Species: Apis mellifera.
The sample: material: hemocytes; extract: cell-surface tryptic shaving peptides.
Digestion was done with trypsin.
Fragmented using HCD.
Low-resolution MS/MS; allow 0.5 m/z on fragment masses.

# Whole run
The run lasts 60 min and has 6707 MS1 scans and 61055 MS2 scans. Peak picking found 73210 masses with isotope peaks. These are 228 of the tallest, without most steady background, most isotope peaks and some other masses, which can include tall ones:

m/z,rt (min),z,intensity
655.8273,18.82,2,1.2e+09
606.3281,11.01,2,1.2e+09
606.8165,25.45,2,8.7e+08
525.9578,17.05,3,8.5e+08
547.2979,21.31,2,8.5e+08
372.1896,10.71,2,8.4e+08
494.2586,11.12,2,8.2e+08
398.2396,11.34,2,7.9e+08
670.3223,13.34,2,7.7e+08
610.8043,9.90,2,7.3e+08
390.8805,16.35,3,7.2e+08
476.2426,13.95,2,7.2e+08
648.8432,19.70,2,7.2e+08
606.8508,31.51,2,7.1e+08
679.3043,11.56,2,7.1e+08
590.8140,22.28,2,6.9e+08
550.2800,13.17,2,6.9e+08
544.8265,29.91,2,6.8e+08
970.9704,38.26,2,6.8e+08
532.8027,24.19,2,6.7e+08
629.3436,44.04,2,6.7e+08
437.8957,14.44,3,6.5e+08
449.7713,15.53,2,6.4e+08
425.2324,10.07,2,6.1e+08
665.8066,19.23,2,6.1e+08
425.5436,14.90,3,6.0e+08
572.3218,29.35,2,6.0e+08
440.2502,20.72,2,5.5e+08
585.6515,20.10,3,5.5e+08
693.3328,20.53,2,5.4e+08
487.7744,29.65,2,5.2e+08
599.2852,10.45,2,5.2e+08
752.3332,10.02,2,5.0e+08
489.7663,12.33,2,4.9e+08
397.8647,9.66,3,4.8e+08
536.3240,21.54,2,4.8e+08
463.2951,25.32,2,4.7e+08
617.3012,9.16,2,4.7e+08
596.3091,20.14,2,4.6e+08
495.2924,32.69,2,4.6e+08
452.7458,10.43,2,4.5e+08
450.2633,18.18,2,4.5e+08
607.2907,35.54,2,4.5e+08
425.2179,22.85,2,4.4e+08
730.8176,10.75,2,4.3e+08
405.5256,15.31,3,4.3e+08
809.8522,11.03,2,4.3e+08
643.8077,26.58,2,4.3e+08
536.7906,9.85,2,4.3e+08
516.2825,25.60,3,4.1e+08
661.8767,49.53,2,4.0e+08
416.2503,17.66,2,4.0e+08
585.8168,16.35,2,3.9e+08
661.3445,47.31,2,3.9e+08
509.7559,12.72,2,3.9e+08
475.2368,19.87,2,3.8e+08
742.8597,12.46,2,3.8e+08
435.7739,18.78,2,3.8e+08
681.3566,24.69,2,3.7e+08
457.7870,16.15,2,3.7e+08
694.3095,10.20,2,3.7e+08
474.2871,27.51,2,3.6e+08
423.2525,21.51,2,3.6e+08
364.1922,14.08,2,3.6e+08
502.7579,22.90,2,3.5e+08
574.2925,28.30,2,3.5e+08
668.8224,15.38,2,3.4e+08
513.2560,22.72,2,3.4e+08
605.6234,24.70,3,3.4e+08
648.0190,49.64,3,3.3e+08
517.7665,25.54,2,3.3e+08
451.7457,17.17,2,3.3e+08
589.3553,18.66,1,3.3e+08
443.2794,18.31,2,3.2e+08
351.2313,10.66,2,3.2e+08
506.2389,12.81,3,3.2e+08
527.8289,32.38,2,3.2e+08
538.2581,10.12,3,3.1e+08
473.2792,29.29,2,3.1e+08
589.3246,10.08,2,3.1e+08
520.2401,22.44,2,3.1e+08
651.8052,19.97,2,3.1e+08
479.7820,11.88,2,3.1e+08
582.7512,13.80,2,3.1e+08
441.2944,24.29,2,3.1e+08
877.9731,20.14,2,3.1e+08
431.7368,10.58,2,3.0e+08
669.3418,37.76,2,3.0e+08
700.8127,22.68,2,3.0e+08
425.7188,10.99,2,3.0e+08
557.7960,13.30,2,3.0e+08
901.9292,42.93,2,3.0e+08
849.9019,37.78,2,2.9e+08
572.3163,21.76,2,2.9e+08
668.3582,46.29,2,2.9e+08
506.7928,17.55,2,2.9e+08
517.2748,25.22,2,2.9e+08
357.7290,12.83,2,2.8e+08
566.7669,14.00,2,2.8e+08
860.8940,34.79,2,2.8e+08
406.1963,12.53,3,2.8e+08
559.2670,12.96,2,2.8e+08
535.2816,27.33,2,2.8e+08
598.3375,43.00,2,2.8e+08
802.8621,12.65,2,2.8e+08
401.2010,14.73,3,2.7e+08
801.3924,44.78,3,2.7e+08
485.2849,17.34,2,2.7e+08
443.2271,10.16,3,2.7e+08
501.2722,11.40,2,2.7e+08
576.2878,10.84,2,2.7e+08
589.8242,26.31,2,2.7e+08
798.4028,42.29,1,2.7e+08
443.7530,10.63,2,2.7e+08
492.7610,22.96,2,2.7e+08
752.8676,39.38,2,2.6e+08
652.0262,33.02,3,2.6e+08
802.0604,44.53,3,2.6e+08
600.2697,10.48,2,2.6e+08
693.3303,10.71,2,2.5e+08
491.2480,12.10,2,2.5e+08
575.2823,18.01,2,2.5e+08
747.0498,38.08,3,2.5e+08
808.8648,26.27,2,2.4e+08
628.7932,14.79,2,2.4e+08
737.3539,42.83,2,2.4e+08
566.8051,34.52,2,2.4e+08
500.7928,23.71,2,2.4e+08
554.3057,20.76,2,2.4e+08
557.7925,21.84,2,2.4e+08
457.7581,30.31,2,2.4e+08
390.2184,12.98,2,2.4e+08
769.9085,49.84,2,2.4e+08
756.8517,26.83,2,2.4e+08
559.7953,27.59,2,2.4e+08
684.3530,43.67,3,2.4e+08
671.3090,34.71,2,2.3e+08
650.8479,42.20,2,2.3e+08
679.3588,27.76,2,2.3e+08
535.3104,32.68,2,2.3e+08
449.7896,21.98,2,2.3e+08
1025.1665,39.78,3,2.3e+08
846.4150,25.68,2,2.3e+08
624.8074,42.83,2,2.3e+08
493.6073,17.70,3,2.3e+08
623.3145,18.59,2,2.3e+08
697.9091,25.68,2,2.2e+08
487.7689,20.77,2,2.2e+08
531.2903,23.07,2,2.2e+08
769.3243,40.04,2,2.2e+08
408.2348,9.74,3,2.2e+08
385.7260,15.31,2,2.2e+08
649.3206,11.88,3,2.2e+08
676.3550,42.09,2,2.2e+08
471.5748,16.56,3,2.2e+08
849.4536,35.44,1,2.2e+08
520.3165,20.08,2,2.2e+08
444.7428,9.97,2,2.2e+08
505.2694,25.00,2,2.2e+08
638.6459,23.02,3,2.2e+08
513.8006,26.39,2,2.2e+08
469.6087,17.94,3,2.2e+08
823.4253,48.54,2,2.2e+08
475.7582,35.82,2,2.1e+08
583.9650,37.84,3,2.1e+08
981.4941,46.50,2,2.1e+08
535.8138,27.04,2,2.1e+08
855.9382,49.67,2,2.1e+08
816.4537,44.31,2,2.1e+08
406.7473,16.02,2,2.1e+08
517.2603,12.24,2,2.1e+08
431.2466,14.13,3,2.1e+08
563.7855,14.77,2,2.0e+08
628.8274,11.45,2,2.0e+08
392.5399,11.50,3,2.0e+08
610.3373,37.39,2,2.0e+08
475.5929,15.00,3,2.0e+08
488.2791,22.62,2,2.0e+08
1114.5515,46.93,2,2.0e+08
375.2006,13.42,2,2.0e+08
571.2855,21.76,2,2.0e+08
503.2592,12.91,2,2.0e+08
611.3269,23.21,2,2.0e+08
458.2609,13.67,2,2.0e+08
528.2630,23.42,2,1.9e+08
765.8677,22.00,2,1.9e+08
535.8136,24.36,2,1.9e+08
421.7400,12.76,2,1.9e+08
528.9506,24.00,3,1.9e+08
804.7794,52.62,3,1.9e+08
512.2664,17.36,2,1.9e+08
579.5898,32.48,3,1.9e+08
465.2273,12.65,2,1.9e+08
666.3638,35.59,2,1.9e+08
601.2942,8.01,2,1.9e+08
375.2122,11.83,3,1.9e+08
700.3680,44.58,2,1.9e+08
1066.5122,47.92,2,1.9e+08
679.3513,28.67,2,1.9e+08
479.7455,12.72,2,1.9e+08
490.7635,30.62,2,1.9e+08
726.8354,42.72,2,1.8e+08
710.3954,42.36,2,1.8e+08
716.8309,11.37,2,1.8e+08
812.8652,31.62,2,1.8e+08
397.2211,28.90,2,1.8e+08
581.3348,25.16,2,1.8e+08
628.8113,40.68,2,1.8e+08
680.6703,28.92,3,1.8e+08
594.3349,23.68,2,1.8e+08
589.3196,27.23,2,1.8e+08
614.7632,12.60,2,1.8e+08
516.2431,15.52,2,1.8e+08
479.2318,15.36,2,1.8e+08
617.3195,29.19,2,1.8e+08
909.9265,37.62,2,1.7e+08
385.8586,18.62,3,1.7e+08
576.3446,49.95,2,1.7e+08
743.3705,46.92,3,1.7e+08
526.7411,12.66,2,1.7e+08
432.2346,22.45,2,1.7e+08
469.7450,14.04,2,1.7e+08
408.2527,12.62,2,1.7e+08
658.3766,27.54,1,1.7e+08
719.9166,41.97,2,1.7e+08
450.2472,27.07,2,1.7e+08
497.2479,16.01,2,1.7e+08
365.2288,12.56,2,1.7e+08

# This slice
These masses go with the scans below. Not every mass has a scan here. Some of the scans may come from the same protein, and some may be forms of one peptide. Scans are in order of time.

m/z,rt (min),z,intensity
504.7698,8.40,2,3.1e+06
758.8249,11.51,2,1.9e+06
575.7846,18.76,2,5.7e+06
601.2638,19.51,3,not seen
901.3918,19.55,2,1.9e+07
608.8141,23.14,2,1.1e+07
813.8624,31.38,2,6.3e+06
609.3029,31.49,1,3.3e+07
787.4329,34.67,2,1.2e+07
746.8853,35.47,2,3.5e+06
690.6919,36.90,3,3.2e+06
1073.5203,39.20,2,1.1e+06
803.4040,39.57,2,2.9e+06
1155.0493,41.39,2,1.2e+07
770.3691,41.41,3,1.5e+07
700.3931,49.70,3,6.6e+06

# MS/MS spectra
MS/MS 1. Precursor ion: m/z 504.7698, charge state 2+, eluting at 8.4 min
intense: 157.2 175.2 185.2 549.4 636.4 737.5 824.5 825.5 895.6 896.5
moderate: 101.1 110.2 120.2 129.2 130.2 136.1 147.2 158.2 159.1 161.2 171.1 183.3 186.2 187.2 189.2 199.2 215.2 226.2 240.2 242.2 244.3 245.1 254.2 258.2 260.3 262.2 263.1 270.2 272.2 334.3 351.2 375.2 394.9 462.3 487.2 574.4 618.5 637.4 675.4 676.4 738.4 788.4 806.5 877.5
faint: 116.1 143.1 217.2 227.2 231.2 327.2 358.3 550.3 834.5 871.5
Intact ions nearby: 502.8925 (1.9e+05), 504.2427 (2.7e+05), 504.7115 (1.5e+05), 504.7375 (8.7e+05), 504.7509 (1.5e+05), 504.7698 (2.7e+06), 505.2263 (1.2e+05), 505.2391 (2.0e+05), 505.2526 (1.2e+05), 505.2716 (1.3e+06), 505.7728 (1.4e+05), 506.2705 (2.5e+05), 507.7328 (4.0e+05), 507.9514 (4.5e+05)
Likeliest peptide: IASTSSSLSR
Chance of being right: 99%
Peaks accounted for: 175.2: y1 +R, 262.2: y2 +S, 375.2: y3 +L, 462.3: y4 +S, 549.4: y5 +S, 636.4: y6 +S, 737.5: y7 +T, 824.5: y8 +S, 895.6: y9 +A, 185.2: b2 +IA, 272.2: b3 +S, 834.5: b9, 358.3: y3-NH3, 618.5: y6-H2O, 877.5: y9-H2O, 254.2: b3-H2O, 157.2: a2 or y1-H2O, 244.3: a3 or y2-H2O, 550.3: y5+i, 637.4: y6+i, 738.4: y7+i, 825.5: y8+i, 896.5: y9+i

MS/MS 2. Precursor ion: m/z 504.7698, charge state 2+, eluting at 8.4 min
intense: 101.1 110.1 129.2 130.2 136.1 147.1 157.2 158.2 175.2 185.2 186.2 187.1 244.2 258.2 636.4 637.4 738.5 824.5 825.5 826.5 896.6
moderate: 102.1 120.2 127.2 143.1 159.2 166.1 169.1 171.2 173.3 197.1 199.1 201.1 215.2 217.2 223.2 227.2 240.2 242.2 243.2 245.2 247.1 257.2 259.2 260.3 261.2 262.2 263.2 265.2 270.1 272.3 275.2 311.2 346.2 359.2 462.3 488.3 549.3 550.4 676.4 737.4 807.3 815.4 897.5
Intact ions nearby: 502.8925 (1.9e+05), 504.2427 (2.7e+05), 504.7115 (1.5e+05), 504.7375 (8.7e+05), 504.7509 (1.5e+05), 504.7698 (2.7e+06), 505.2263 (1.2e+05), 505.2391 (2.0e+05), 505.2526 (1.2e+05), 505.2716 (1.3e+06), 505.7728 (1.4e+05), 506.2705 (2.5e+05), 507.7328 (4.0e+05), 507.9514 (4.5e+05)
The same precursor as scan 1 and at about the same time. Shared peaks include scan 1's b3, y1, y2, y4, y5, y6, y7 and y8.
Likeliest peptide: IASTSSSLSR
Chance of being right: 99%
Peaks accounted for: 175.2: y1 +R, 262.2: y2 +S, 462.3: y4 +SL, 549.3: y5 +S, 275.2: y5(2+), 636.4: y6 +S, 737.4: y7 +T, 824.5: y8 +S, 185.2: b2 +IA, 272.3: b3 +S, 157.2: a2, 244.2: a3 or y2-H2O

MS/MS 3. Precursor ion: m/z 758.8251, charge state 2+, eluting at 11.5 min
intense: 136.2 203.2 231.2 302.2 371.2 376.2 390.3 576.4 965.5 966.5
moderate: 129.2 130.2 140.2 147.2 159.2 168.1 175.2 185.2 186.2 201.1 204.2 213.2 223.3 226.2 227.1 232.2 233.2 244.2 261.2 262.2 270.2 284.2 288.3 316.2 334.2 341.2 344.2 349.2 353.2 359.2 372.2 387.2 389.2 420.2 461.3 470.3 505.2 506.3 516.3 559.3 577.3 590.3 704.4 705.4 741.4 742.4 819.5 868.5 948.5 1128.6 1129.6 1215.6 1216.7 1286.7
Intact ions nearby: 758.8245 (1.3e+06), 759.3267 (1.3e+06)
Likeliest peptide: TEASYPYEAENDK
Chance of being right: 99%
Peaks accounted for: 147.2: y1 +K, 262.2: y2 +D, 376.2: y3 +N, 505.2: y4 +E, 576.4: y5 +A, 705.4: y6 +E, 353.2: y6(2+), 868.5: y7 +Y, 965.5: y8 +P, 1128.6: y9 +Y, 1215.6: y10 +S, 1286.7: y11 +A, 231.2: b2 +TE, 302.2: b3 +A, 389.2: b4 +S, 129.2: y1-H2O, 244.2: y2-H2O, 359.2: y3-NH3, 559.3: y5-NH3, 344.2: y6-H2O(2+), 948.5: y8-NH3, 213.2: b2-H2O, 284.2: b3-H2O, 371.2: b4-H2O, 203.2: a2, 136.2: immonium Y, 372.2: b4-H2O+i, 577.3: y5+i, 966.5: y8+i, 1129.6: y9+i, 1216.7: y10+i

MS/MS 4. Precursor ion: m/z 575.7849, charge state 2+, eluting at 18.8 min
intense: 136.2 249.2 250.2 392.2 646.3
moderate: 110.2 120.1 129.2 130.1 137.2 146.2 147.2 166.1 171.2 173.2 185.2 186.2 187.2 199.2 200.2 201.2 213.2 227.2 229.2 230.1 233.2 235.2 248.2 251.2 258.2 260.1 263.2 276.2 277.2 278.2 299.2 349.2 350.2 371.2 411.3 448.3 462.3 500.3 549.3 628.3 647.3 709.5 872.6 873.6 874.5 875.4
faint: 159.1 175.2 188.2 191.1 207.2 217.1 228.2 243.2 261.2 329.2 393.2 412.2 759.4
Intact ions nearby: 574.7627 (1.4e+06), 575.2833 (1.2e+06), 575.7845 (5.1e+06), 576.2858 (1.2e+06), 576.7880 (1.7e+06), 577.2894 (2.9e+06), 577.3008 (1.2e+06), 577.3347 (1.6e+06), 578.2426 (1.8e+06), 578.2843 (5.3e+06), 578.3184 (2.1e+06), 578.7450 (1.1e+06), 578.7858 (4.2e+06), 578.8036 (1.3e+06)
Likeliest peptide: YIDIPTGDEK
Chance of being right: 99%
Peaks accounted for: 147.2: y1 +K, 276.2: y2 +E, 448.3: y4 +GD, 549.3: y5 +T, 646.3: y6 +P, 759.4: y7 +I, 874.5: y8 +D, 277.2: b2 +YI, 392.2: b3 +D, 129.2: y1-H2O, 258.2: y2-H2O, 628.3: y6-H2O, 371.2: y7-H2O(2+), 249.2: a2, 393.2: b3+i, 647.3: y6+i

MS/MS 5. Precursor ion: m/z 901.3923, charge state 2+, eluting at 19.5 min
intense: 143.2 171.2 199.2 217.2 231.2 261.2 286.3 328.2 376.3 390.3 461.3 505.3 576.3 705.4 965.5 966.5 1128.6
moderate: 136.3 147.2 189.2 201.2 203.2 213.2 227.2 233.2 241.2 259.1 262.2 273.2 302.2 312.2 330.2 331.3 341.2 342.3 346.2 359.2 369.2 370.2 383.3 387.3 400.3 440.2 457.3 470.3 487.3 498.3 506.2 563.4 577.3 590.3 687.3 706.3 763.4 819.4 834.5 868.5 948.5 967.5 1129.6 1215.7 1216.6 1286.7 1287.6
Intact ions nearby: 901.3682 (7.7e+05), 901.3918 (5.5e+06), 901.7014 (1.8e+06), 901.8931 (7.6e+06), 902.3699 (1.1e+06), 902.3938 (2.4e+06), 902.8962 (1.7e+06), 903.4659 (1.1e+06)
Relative to scan 3, the neutral mass is about 285.13 Da heavier. The peaks in common include that scan's y4, y5, y6, y7, y8, y9, y10 and y11.
Likeliest peptide: GLDTEASYPYEAENDK
Chance of being right: 99%
Peaks accounted for: 147.2: y1 +K, 262.2: y2 +D, 376.3: y3 +N, 505.3: y4 +E, 576.3: y5 +A, 705.4: y6 +E, 868.5: y7 +Y, 965.5: y8 +P, 1128.6: y9 +Y, 1215.7: y10 +S, 1286.7: y11 +A, 171.2: b2 +GL, 286.3: b3 +D, 387.3: b4 +T, 487.3: y4-H2O, 687.3: y6-H2O, 948.5: y8-NH3, 369.2: b4-H2O, 498.3: b5-H2O, 819.4: b8-H2O, 143.2: a2, 359.2: y3-NH3 or a4, 136.3: immonium Y, 506.2: y4+i, 577.3: y5+i, 706.3: y6+i, 966.5: y8+i, 1129.6: y9+i, 1216.6: y10+i, 1287.6: y11+i

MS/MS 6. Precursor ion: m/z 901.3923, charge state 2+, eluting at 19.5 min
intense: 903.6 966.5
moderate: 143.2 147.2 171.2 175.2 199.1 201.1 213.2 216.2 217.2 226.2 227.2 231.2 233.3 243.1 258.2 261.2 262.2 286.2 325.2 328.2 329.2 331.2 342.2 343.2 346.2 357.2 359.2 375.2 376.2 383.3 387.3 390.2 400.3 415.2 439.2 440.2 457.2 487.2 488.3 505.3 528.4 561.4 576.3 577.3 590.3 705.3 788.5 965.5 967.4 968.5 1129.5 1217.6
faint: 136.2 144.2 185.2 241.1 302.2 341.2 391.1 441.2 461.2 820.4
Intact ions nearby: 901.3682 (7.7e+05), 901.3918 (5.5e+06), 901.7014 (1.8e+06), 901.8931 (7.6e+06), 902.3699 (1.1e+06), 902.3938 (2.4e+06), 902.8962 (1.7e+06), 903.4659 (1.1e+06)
Same precursor as scan 5 and at about the same time. The peaks in common include that scan's b4, y1, y2, y3, y4, y5, y6 and y8.
Likeliest peptide: GLDTEASYPYEAENDK
Chance of being right: 98%
Peaks accounted for: 147.2: y1 +K, 262.2: y2 +D, 376.2: y3 +N, 505.3: y4 +E, 576.3: y5 +A, 705.3: y6 +E, 965.5: y8 +PY, 171.2: b2 +GL, 286.2: b3 +D, 387.3: b4 +T, 487.2: y4-H2O, 143.2: a2, 258.2: a3, 136.2: immonium Y

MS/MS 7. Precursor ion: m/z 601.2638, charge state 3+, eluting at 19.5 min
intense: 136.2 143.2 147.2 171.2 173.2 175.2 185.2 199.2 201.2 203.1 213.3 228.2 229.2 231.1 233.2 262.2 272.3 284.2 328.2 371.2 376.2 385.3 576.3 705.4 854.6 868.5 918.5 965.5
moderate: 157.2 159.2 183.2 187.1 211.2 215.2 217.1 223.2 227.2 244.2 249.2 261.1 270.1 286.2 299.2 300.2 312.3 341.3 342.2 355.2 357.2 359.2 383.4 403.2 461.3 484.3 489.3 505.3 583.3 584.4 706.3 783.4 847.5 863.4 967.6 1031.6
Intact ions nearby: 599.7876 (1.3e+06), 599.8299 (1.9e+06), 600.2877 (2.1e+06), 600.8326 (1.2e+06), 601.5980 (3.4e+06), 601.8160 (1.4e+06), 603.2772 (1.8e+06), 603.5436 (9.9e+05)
Same neutral mass as scan 5, in a different charge state and at about the same time. Recurring here: that scan's y1, y2, y3, y4, y5, y6, y7 and y8.
Likeliest peptide: GLDTEASYPYEAENDK
Chance of being right: 99%
Peaks accounted for: 147.2: y1 +K, 262.2: y2 +D, 376.2: y3 +N, 505.3: y4 +E, 576.3: y5 +A, 705.4: y6 +E, 868.5: y7 +Y, 965.5: y8 +P, 171.2: b2 +GL, 286.2: b3 +D, 244.2: y2-H2O, 143.2: a2, 136.2: immonium Y, 706.3: y6+i

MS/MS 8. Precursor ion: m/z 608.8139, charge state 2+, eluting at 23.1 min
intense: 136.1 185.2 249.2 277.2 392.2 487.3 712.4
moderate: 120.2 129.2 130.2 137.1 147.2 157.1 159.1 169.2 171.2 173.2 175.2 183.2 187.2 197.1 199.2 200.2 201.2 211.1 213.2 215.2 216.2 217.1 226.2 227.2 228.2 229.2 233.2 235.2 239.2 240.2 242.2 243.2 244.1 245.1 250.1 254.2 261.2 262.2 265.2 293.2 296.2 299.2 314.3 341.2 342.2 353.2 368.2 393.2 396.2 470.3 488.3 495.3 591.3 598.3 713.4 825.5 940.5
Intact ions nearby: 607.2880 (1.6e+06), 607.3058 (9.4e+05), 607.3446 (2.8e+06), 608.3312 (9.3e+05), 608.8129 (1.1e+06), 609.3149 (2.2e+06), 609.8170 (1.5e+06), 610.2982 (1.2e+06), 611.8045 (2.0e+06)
Likeliest peptide: YLDLPQPENK
Chance of being right: 99%
Peaks accounted for: 147.2: y1 +K, 261.2: y2 +N, 487.3: y4 +PE, 712.4: y6 +PQ, 825.5: y7 +L, 940.5: y8 +D, 277.2: b2 +YL, 392.2: b3 +D, 129.2: y1-H2O, 243.2: y2-H2O, 470.3: y4-NH3, 598.3: y5-NH3, 299.2: y5-H2O(2+), 249.2: a2, 393.2: b3+i, 488.3: y4+i

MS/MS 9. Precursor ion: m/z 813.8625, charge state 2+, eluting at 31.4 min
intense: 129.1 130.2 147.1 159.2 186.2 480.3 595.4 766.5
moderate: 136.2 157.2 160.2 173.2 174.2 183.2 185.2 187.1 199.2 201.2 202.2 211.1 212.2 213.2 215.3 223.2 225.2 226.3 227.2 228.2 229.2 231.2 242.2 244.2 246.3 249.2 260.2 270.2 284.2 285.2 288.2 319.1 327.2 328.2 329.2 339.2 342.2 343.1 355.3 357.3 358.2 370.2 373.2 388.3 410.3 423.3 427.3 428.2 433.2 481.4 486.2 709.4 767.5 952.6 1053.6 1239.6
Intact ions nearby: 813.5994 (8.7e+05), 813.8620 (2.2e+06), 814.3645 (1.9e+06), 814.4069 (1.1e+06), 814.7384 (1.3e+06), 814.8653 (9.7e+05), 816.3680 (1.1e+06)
Likeliest peptide: NSWGETWGNN(deam)GYIK
Chance of being right: 98%
Peaks accounted for: 147.1: y1 +K, 260.2: y2 +I, 423.3: y3 +Y, 480.3: y4 +G, 595.4: y5 +N(deam), 709.4: y6 +N, 766.5: y7 +G, 952.6: y8 +W, 1053.6: y9 +T, 1239.6: y11 +GE, 202.2: b2 +NS, 388.3: b3 +W, 129.1: y1-H2O, 130.2: y1-NH3, 242.2: y2-H2O, 185.2: b2-NH3, 370.2: b3-H2O, 427.3: b4-H2O, 174.2: a2, 136.2: immonium Y, 159.2: immonium W, 481.4: y4+i, 767.5: y7+i

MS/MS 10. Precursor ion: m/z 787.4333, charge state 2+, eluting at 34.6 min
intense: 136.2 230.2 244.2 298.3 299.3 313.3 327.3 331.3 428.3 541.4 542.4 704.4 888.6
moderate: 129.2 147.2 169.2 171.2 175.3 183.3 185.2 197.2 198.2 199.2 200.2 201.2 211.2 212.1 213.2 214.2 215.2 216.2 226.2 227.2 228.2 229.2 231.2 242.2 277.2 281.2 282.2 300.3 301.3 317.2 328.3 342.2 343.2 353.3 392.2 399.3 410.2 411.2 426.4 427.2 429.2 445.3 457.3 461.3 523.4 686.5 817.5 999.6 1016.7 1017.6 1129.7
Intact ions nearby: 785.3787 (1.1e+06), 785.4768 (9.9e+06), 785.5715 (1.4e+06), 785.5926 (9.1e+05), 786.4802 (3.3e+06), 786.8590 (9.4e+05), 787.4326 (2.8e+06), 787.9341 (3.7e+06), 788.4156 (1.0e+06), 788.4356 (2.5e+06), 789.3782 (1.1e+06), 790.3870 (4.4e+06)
Likeliest peptide: QSTQLQALYPLSPK
Chance of being right: 99%
Peaks accounted for: 147.2: y1 +K, 244.2: y2 +P, 331.3: y3 +S, 541.4: y5 +PL, 704.4: y6 +Y, 817.5: y7 +L, 888.6: y8 +A, 1016.7: y9 +Q, 1129.7: y10 +L, 216.2: b2 +QS, 317.2: b3 +T, 445.3: b4 +Q, 686.5: b6 +LQ, 129.2: y1-H2O, 226.2: y2-H2O, 313.3: y3-H2O, 426.4: y4-H2O, 523.4: y5-H2O, 999.6: y9-NH3, 198.2: b2-H2O, 199.2: b2-NH3, 299.3: b3-H2O, 427.2: b4-H2O, 428.3: b4-NH3, 136.2: immonium Y, 429.2: b4-NH3+i, 542.4: y5+i, 1017.6: y9+i

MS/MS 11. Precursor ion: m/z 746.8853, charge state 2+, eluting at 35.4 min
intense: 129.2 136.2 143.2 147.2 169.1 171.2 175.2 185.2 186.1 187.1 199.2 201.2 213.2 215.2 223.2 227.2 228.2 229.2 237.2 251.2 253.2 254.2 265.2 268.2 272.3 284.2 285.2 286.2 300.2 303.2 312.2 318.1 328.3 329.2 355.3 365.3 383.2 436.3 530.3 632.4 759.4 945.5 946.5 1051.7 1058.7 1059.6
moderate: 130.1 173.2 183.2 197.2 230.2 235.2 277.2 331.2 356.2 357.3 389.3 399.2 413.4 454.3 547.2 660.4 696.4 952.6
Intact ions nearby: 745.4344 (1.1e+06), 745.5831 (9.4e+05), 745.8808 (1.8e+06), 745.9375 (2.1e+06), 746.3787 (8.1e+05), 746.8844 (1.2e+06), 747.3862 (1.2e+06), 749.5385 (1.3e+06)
Likeliest peptide: VATYLGEVLEDQR
Chance of being right: 99%
Peaks accounted for: 175.2: y1 +R, 303.2: y2 +Q, 547.2: y4 +ED, 660.4: y5 +L, 759.4: y6 +V, 945.5: y8 +GE, 1058.7: y9 +L, 171.2: b2 +VA, 272.3: b3 +T, 286.2: y2-NH3, 254.2: b3-H2O, 143.2: a2, 136.2: immonium Y, 1059.6: y9+i

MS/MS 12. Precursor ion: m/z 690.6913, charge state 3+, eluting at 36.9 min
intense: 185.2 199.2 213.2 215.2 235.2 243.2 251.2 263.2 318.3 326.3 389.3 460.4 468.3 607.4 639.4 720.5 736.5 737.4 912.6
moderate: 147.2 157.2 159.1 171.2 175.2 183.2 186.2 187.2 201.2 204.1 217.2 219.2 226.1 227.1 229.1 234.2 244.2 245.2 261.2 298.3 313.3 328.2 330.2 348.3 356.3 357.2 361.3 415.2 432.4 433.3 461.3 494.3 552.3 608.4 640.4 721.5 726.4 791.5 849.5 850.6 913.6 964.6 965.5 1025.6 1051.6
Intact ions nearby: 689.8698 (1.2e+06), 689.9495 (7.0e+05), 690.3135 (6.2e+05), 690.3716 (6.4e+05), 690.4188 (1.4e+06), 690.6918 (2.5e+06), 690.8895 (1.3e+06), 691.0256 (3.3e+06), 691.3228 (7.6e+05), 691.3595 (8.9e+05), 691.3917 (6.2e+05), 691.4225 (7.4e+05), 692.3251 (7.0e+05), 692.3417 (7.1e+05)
Likeliest peptide: LHENLLANNSDLPSYITR
Chance of being right: 99%
Peaks accounted for: 175.2: y1 +R, 389.3: y3 +IT, 552.3: y4 +Y, 639.4: y5 +S, 736.5: y6 +P, 849.5: y7 +L, 964.6: y8 +D, 1051.6: y9 +S, 251.2: b2 +LH, 494.3: b4 +EN, 607.4: b5 +L, 720.5: b6 +L, 791.5: b7 +A, 157.2: y1-H2O, 608.4: b5+i, 721.5: b6+i, 737.4: y6+i, 850.6: y7+i, 965.5: y8+i

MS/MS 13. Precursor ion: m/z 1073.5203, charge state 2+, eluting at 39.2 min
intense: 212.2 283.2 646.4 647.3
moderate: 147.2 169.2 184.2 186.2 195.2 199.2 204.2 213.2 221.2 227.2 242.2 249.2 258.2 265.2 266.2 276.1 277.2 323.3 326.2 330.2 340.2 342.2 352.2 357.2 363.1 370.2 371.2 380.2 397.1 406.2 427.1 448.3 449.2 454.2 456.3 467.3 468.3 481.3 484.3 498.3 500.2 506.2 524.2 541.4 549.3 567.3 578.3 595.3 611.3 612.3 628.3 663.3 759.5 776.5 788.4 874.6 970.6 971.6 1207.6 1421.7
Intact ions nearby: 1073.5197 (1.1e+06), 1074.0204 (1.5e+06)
Compared with scan 4, this peptide measures about 995.47 Da heavier. The peaks in common include scan 4's y1, y2, y4, y5, y6, y7 and y8.
Likeliest peptide: NPANSGAIDVGYIDIPTGDEK
Chance of being right: 99%
Peaks accounted for: 147.2: y1 +K, 276.1: y2 +E, 448.3: y4 +GD, 549.3: y5 +T, 646.4: y6 +P, 759.5: y7 +I, 874.6: y8 +D, 1207.6: y11 +GYI, 1421.7: y13 +DV, 212.2: b2 +NP, 283.2: b3 +A, 397.1: b4 +N, 484.3: b5 +S, 541.4: b6 +G, 612.3: b7 +A, 258.2: y2-H2O, 628.3: y6-H2O, 970.6: y9-NH3, 195.2: b2-NH3, 265.2: b3-H2O, 266.2: b3-NH3, 380.2: b4-NH3, 467.3: b5-NH3, 524.2: b6-NH3, 595.3: b7-NH3, 184.2: a2, 456.3: a5, 647.3: y6+i, 971.6: y9-NH3+i

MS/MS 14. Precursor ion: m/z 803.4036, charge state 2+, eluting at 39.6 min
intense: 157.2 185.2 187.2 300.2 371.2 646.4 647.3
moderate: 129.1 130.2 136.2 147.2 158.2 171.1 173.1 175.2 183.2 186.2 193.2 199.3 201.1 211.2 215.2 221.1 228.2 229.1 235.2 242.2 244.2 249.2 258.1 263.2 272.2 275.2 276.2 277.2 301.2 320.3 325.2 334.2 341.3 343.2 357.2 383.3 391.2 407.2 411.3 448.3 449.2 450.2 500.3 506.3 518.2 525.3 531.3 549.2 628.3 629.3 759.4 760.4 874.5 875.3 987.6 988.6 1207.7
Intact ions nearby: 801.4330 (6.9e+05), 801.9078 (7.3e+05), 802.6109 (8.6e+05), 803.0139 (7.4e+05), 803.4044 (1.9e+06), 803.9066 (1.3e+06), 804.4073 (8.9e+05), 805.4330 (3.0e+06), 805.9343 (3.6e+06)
Compared with scan 4, this peptide measures about 455.24 Da heavier. Recurring here: scan 4's y1, y2, y4, y5, y6, y7 and y8.
Likeliest peptide: AIDVGYIDIPTGDEK
Chance of being right: 99%
Peaks accounted for: 147.2: y1 +K, 276.2: y2 +E, 391.2: y3 +D, 448.3: y4 +G, 549.2: y5 +T, 646.4: y6 +P, 759.4: y7 +I, 874.5: y8 +D, 987.6: y9 +I, 1207.7: y11 +GY, 185.2: b2 +AI, 300.2: b3 +D, 129.1: y1-H2O, 130.2: y1-NH3, 258.1: y2-H2O, 531.3: y5-H2O, 628.3: y6-H2O, 157.2: a2, 272.2: a3, 371.2: a4 or y7-H2O(2+), 136.2: immonium Y, 647.3: y6+i, 760.4: y7+i, 875.3: y8+i, 988.6: y9+i

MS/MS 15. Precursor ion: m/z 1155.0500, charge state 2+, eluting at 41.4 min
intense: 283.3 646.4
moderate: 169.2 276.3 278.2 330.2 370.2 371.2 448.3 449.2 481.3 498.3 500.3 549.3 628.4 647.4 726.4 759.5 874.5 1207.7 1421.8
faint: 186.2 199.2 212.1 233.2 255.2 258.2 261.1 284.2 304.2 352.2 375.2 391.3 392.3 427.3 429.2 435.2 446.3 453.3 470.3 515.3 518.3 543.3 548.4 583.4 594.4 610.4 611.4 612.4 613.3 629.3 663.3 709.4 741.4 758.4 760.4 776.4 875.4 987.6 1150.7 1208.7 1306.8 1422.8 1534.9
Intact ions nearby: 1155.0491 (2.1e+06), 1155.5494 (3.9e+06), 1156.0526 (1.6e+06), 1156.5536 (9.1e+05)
Against scan 13, this peptide measures about 163.06 Da heavier. The peaks in common include that scan's y2, y4, y5, y6, y7, y8, y11 and y13. Shifted by that mass: scan 13's b2 to 375.2 (b3 here), b3 to 446.3 (b4 here), b5 to 647.4 (b6 here).
Likeliest peptide: YNPANSGAIDVGYIDIPTGDEK
Chance of being right: 99%
Peaks accounted for: 276.3: y2 +EK, 391.3: y3 +D, 448.3: y4 +G, 549.3: y5 +T, 646.4: y6 +P, 759.5: y7 +I, 874.5: y8 +D, 987.6: y9 +I, 1150.7: y10 +Y, 1207.7: y11 +G, 1306.8: y12 +V, 1421.8: y13 +D, 1534.9: y14 +I, 278.2: b2 +YN, 375.2: b3 +P, 446.3: b4 +A, 647.4: b6 +NS, 258.2: y2-H2O, 628.4: y6-H2O, 741.4: y7-H2O, 261.1: b2-NH3, 429.2: b4-NH3, 543.3: b5-NH3, 758.4: b8-NH3, 760.4: y7+i, 875.4: y8+i, 1208.7: y11+i, 1422.8: y13+i

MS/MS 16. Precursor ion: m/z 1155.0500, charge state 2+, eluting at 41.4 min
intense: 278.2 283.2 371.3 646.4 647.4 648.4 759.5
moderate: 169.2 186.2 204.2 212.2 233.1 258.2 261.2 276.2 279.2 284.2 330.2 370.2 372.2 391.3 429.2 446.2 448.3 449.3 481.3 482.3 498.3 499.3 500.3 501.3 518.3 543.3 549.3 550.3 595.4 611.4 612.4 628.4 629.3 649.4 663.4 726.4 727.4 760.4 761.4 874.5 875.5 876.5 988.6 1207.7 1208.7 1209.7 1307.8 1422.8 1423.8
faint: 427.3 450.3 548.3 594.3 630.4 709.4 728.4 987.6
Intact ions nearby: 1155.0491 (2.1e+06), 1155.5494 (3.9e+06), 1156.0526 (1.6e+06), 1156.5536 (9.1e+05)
The same precursor as scan 15 and at about the same time. Shared peaks include that scan's y3, y4, y5, y6, y7, y8, y9 and y11.
Likeliest peptide: YNPANSGAIDVGYIDIPTGDEK
Chance of being right: 99%
Peaks accounted for: 276.2: y2 +EK, 391.3: y3 +D, 448.3: y4 +G, 549.3: y5 +T, 646.4: y6 +P, 759.5: y7 +I, 874.5: y8 +D, 987.6: y9 +I, 1207.7: y11 +GY, 278.2: b2 +YN, 446.2: b4 +PA, 258.2: y2-H2O, 628.4: y6-H2O, 595.4: y11-H2O(2+), 261.2: b2-NH3, 429.2: b4-NH3, 543.3: b5-NH3

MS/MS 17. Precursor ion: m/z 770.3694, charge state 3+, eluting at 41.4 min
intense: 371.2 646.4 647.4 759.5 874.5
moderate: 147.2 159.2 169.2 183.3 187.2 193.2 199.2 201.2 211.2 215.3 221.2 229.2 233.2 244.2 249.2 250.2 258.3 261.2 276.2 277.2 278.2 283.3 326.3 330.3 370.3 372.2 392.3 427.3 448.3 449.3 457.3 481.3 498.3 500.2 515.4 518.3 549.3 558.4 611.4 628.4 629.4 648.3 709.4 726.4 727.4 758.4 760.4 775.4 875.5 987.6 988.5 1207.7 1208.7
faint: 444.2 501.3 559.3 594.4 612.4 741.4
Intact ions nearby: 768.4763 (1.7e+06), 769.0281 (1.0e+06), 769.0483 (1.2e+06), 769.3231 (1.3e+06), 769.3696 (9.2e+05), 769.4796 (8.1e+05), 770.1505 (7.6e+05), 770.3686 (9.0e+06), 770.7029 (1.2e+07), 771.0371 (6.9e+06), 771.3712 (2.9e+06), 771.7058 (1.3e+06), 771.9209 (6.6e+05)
The same neutral mass as scan 15, in a different charge state and at about the same time. The peaks in common include that scan's y2, y4, y5, y6, y7, y8, y9 and y11.
Likeliest peptide: YNPANSGAIDVGYIDIPTGDEK
Chance of being right: 99%
Peaks accounted for: 147.2: y1 +K, 276.2: y2 +E, 448.3: y4 +GD, 549.3: y5 +T, 646.4: y6 +P, 759.5: y7 +I, 874.5: y8 +D, 987.6: y9 +I, 1207.7: y11 +GY, 278.2: b2 +YN, 775.4: b8, 258.3: y2-H2O, 628.4: y6-H2O, 741.4: y7-H2O, 261.2: b2-NH3, 758.4: b8-NH3, 709.4: b14-H2O(2+), 760.4: y7+i, 988.5: y9+i, 1208.7: y11+i

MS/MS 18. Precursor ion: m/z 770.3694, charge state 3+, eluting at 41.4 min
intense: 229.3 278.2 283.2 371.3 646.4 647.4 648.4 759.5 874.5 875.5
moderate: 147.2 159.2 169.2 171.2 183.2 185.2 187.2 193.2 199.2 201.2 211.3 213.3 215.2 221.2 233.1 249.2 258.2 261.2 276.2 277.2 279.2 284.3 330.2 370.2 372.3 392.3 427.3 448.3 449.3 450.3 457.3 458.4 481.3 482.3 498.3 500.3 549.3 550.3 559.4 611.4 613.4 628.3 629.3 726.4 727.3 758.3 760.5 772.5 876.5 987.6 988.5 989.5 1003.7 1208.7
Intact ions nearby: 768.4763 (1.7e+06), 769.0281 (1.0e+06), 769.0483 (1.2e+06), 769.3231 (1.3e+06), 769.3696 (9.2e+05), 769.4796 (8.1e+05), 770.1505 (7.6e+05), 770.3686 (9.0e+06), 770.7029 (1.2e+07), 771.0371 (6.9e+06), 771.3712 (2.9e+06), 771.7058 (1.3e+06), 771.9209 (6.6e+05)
Same precursor as scan 17 and at about the same time. The peaks in common include that scan's y1, y2, y4, y5, y6, y7, y8 and y9.
Likeliest peptide: YNPANSGAIDVGYIDIPTGDEK
Chance of being right: 99%
Peaks accounted for: 147.2: y1 +K, 276.2: y2 +E, 448.3: y4 +GD, 549.3: y5 +T, 646.4: y6 +P, 759.5: y7 +I, 874.5: y8 +D, 987.6: y9 +I, 875.5: y17(2+), 278.2: b2 +YN, 1003.7: b10, 258.2: y2-H2O, 628.3: y6-H2O, 261.2: b2-NH3, 758.3: b8-NH3, 629.3: b6-H2O or y6-NH3

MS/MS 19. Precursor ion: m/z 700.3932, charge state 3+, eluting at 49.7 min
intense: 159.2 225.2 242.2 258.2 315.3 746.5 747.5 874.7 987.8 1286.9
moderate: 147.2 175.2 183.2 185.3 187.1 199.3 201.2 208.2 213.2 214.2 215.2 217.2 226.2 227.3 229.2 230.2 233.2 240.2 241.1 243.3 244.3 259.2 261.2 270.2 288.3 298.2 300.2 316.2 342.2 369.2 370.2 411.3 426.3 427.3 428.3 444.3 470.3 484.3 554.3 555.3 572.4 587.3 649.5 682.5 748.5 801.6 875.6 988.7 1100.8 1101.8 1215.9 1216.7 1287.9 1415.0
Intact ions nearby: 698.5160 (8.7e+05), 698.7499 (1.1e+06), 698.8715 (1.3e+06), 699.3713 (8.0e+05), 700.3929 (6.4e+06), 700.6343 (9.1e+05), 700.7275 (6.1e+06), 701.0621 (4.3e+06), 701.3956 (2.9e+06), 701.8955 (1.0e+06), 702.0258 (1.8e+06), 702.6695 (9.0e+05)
Likeliest peptide: LQQEWQADLLKPTFLLR
Chance of being right: 99%
Peaks accounted for: 175.2: y1 +R, 288.3: y2 +L, 201.2: y3(2+) +L, 649.5: y5 +TF, 746.5: y6 +P, 874.7: y7 +K, 987.8: y8 +L, 1100.8: y9 +L, 1215.9: y10 +D, 1286.9: y11 +A, 1415.0: y12 +Q, 242.2: b2 +LQ, 370.2: b3 +Q, 270.2: y2-H2O, 225.2: b2-NH3, 342.2: a3, 159.2: immonium W, 747.5: y6+i, 875.6: y7+i, 988.7: y8+i, 1101.8: y9+i, 1216.7: y10+i, 1287.9: y11+i

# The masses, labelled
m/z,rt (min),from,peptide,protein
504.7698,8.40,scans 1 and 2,IASTSSSLSR,Uncharacterized protein LOC551541 (A0A7M7TFZ7)
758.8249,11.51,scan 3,TEASYPYEAENDK,Cathepsin L1 (A0A7M7GMF0)
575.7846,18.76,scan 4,YIDIPTGDEK,Cathepsin L1 (A0A7M7GMF0)
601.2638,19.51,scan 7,GLDTEASYPYEAENDK,Cathepsin L1 (A0A7M7GMF0)
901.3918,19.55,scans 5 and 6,GLDTEASYPYEAENDK,Cathepsin L1 (A0A7M7GMF0)
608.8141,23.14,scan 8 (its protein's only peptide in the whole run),YLDLPQPENK,glutamine synthetase (A0A7M7IHS6) (rests on one peptide)
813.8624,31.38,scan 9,NSWGETWGNN(deam)GYIK,Cathepsin L1 (A0A7M7GMF0)
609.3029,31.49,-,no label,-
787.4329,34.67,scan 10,QSTQLQALYPLSPK,Uncharacterized protein LOC551541 (A0A7M7TFZ7)
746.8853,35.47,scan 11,VATYLGEVLEDQR,V-type proton ATPase subunit C (A0A7M7IQ34)
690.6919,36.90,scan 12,LHENLLANNSDLPSYITR,V-type proton ATPase subunit C (A0A7M7IQ34)
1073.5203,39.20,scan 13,NPANSGAIDVGYIDIPTGDEK,Cathepsin L1 (A0A7M7GMF0)
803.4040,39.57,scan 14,AIDVGYIDIPTGDEK,Cathepsin L1 (A0A7M7GMF0)
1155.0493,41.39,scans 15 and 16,YNPANSGAIDVGYIDIPTGDEK,Cathepsin L1 (A0A7M7GMF0)
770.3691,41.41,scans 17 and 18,YNPANSGAIDVGYIDIPTGDEK,Cathepsin L1 (A0A7M7GMF0)
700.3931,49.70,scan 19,LQQEWQADLLKPTFLLR,Uncharacterized protein LOC551541 (A0A7M7TFZ7)

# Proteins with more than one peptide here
- Scans 1, 2, 10 and 19: 3 peptides of Uncharacterized protein LOC551541 (551541, A0A7M7TFZ7). These scans cover residues 15-28, 47-56 and 68-84 of its 118 residues.
- Scans 3, 4, 5, 6, 7, 9, 13, 14, 15, 16, 17 and 18: 7 peptides of Cathepsin L1 (552756, A0A7M7GMF0). These scans cover residues 203-218, 221-242 and 306-319 of its 345 residues.
- Scans 11 and 12: 2 peptides of V-type proton ATPase subunit C (LOC411892, A0A7M7IQ34). These scans cover residues 72-84 and 87-104 of its 388 residues.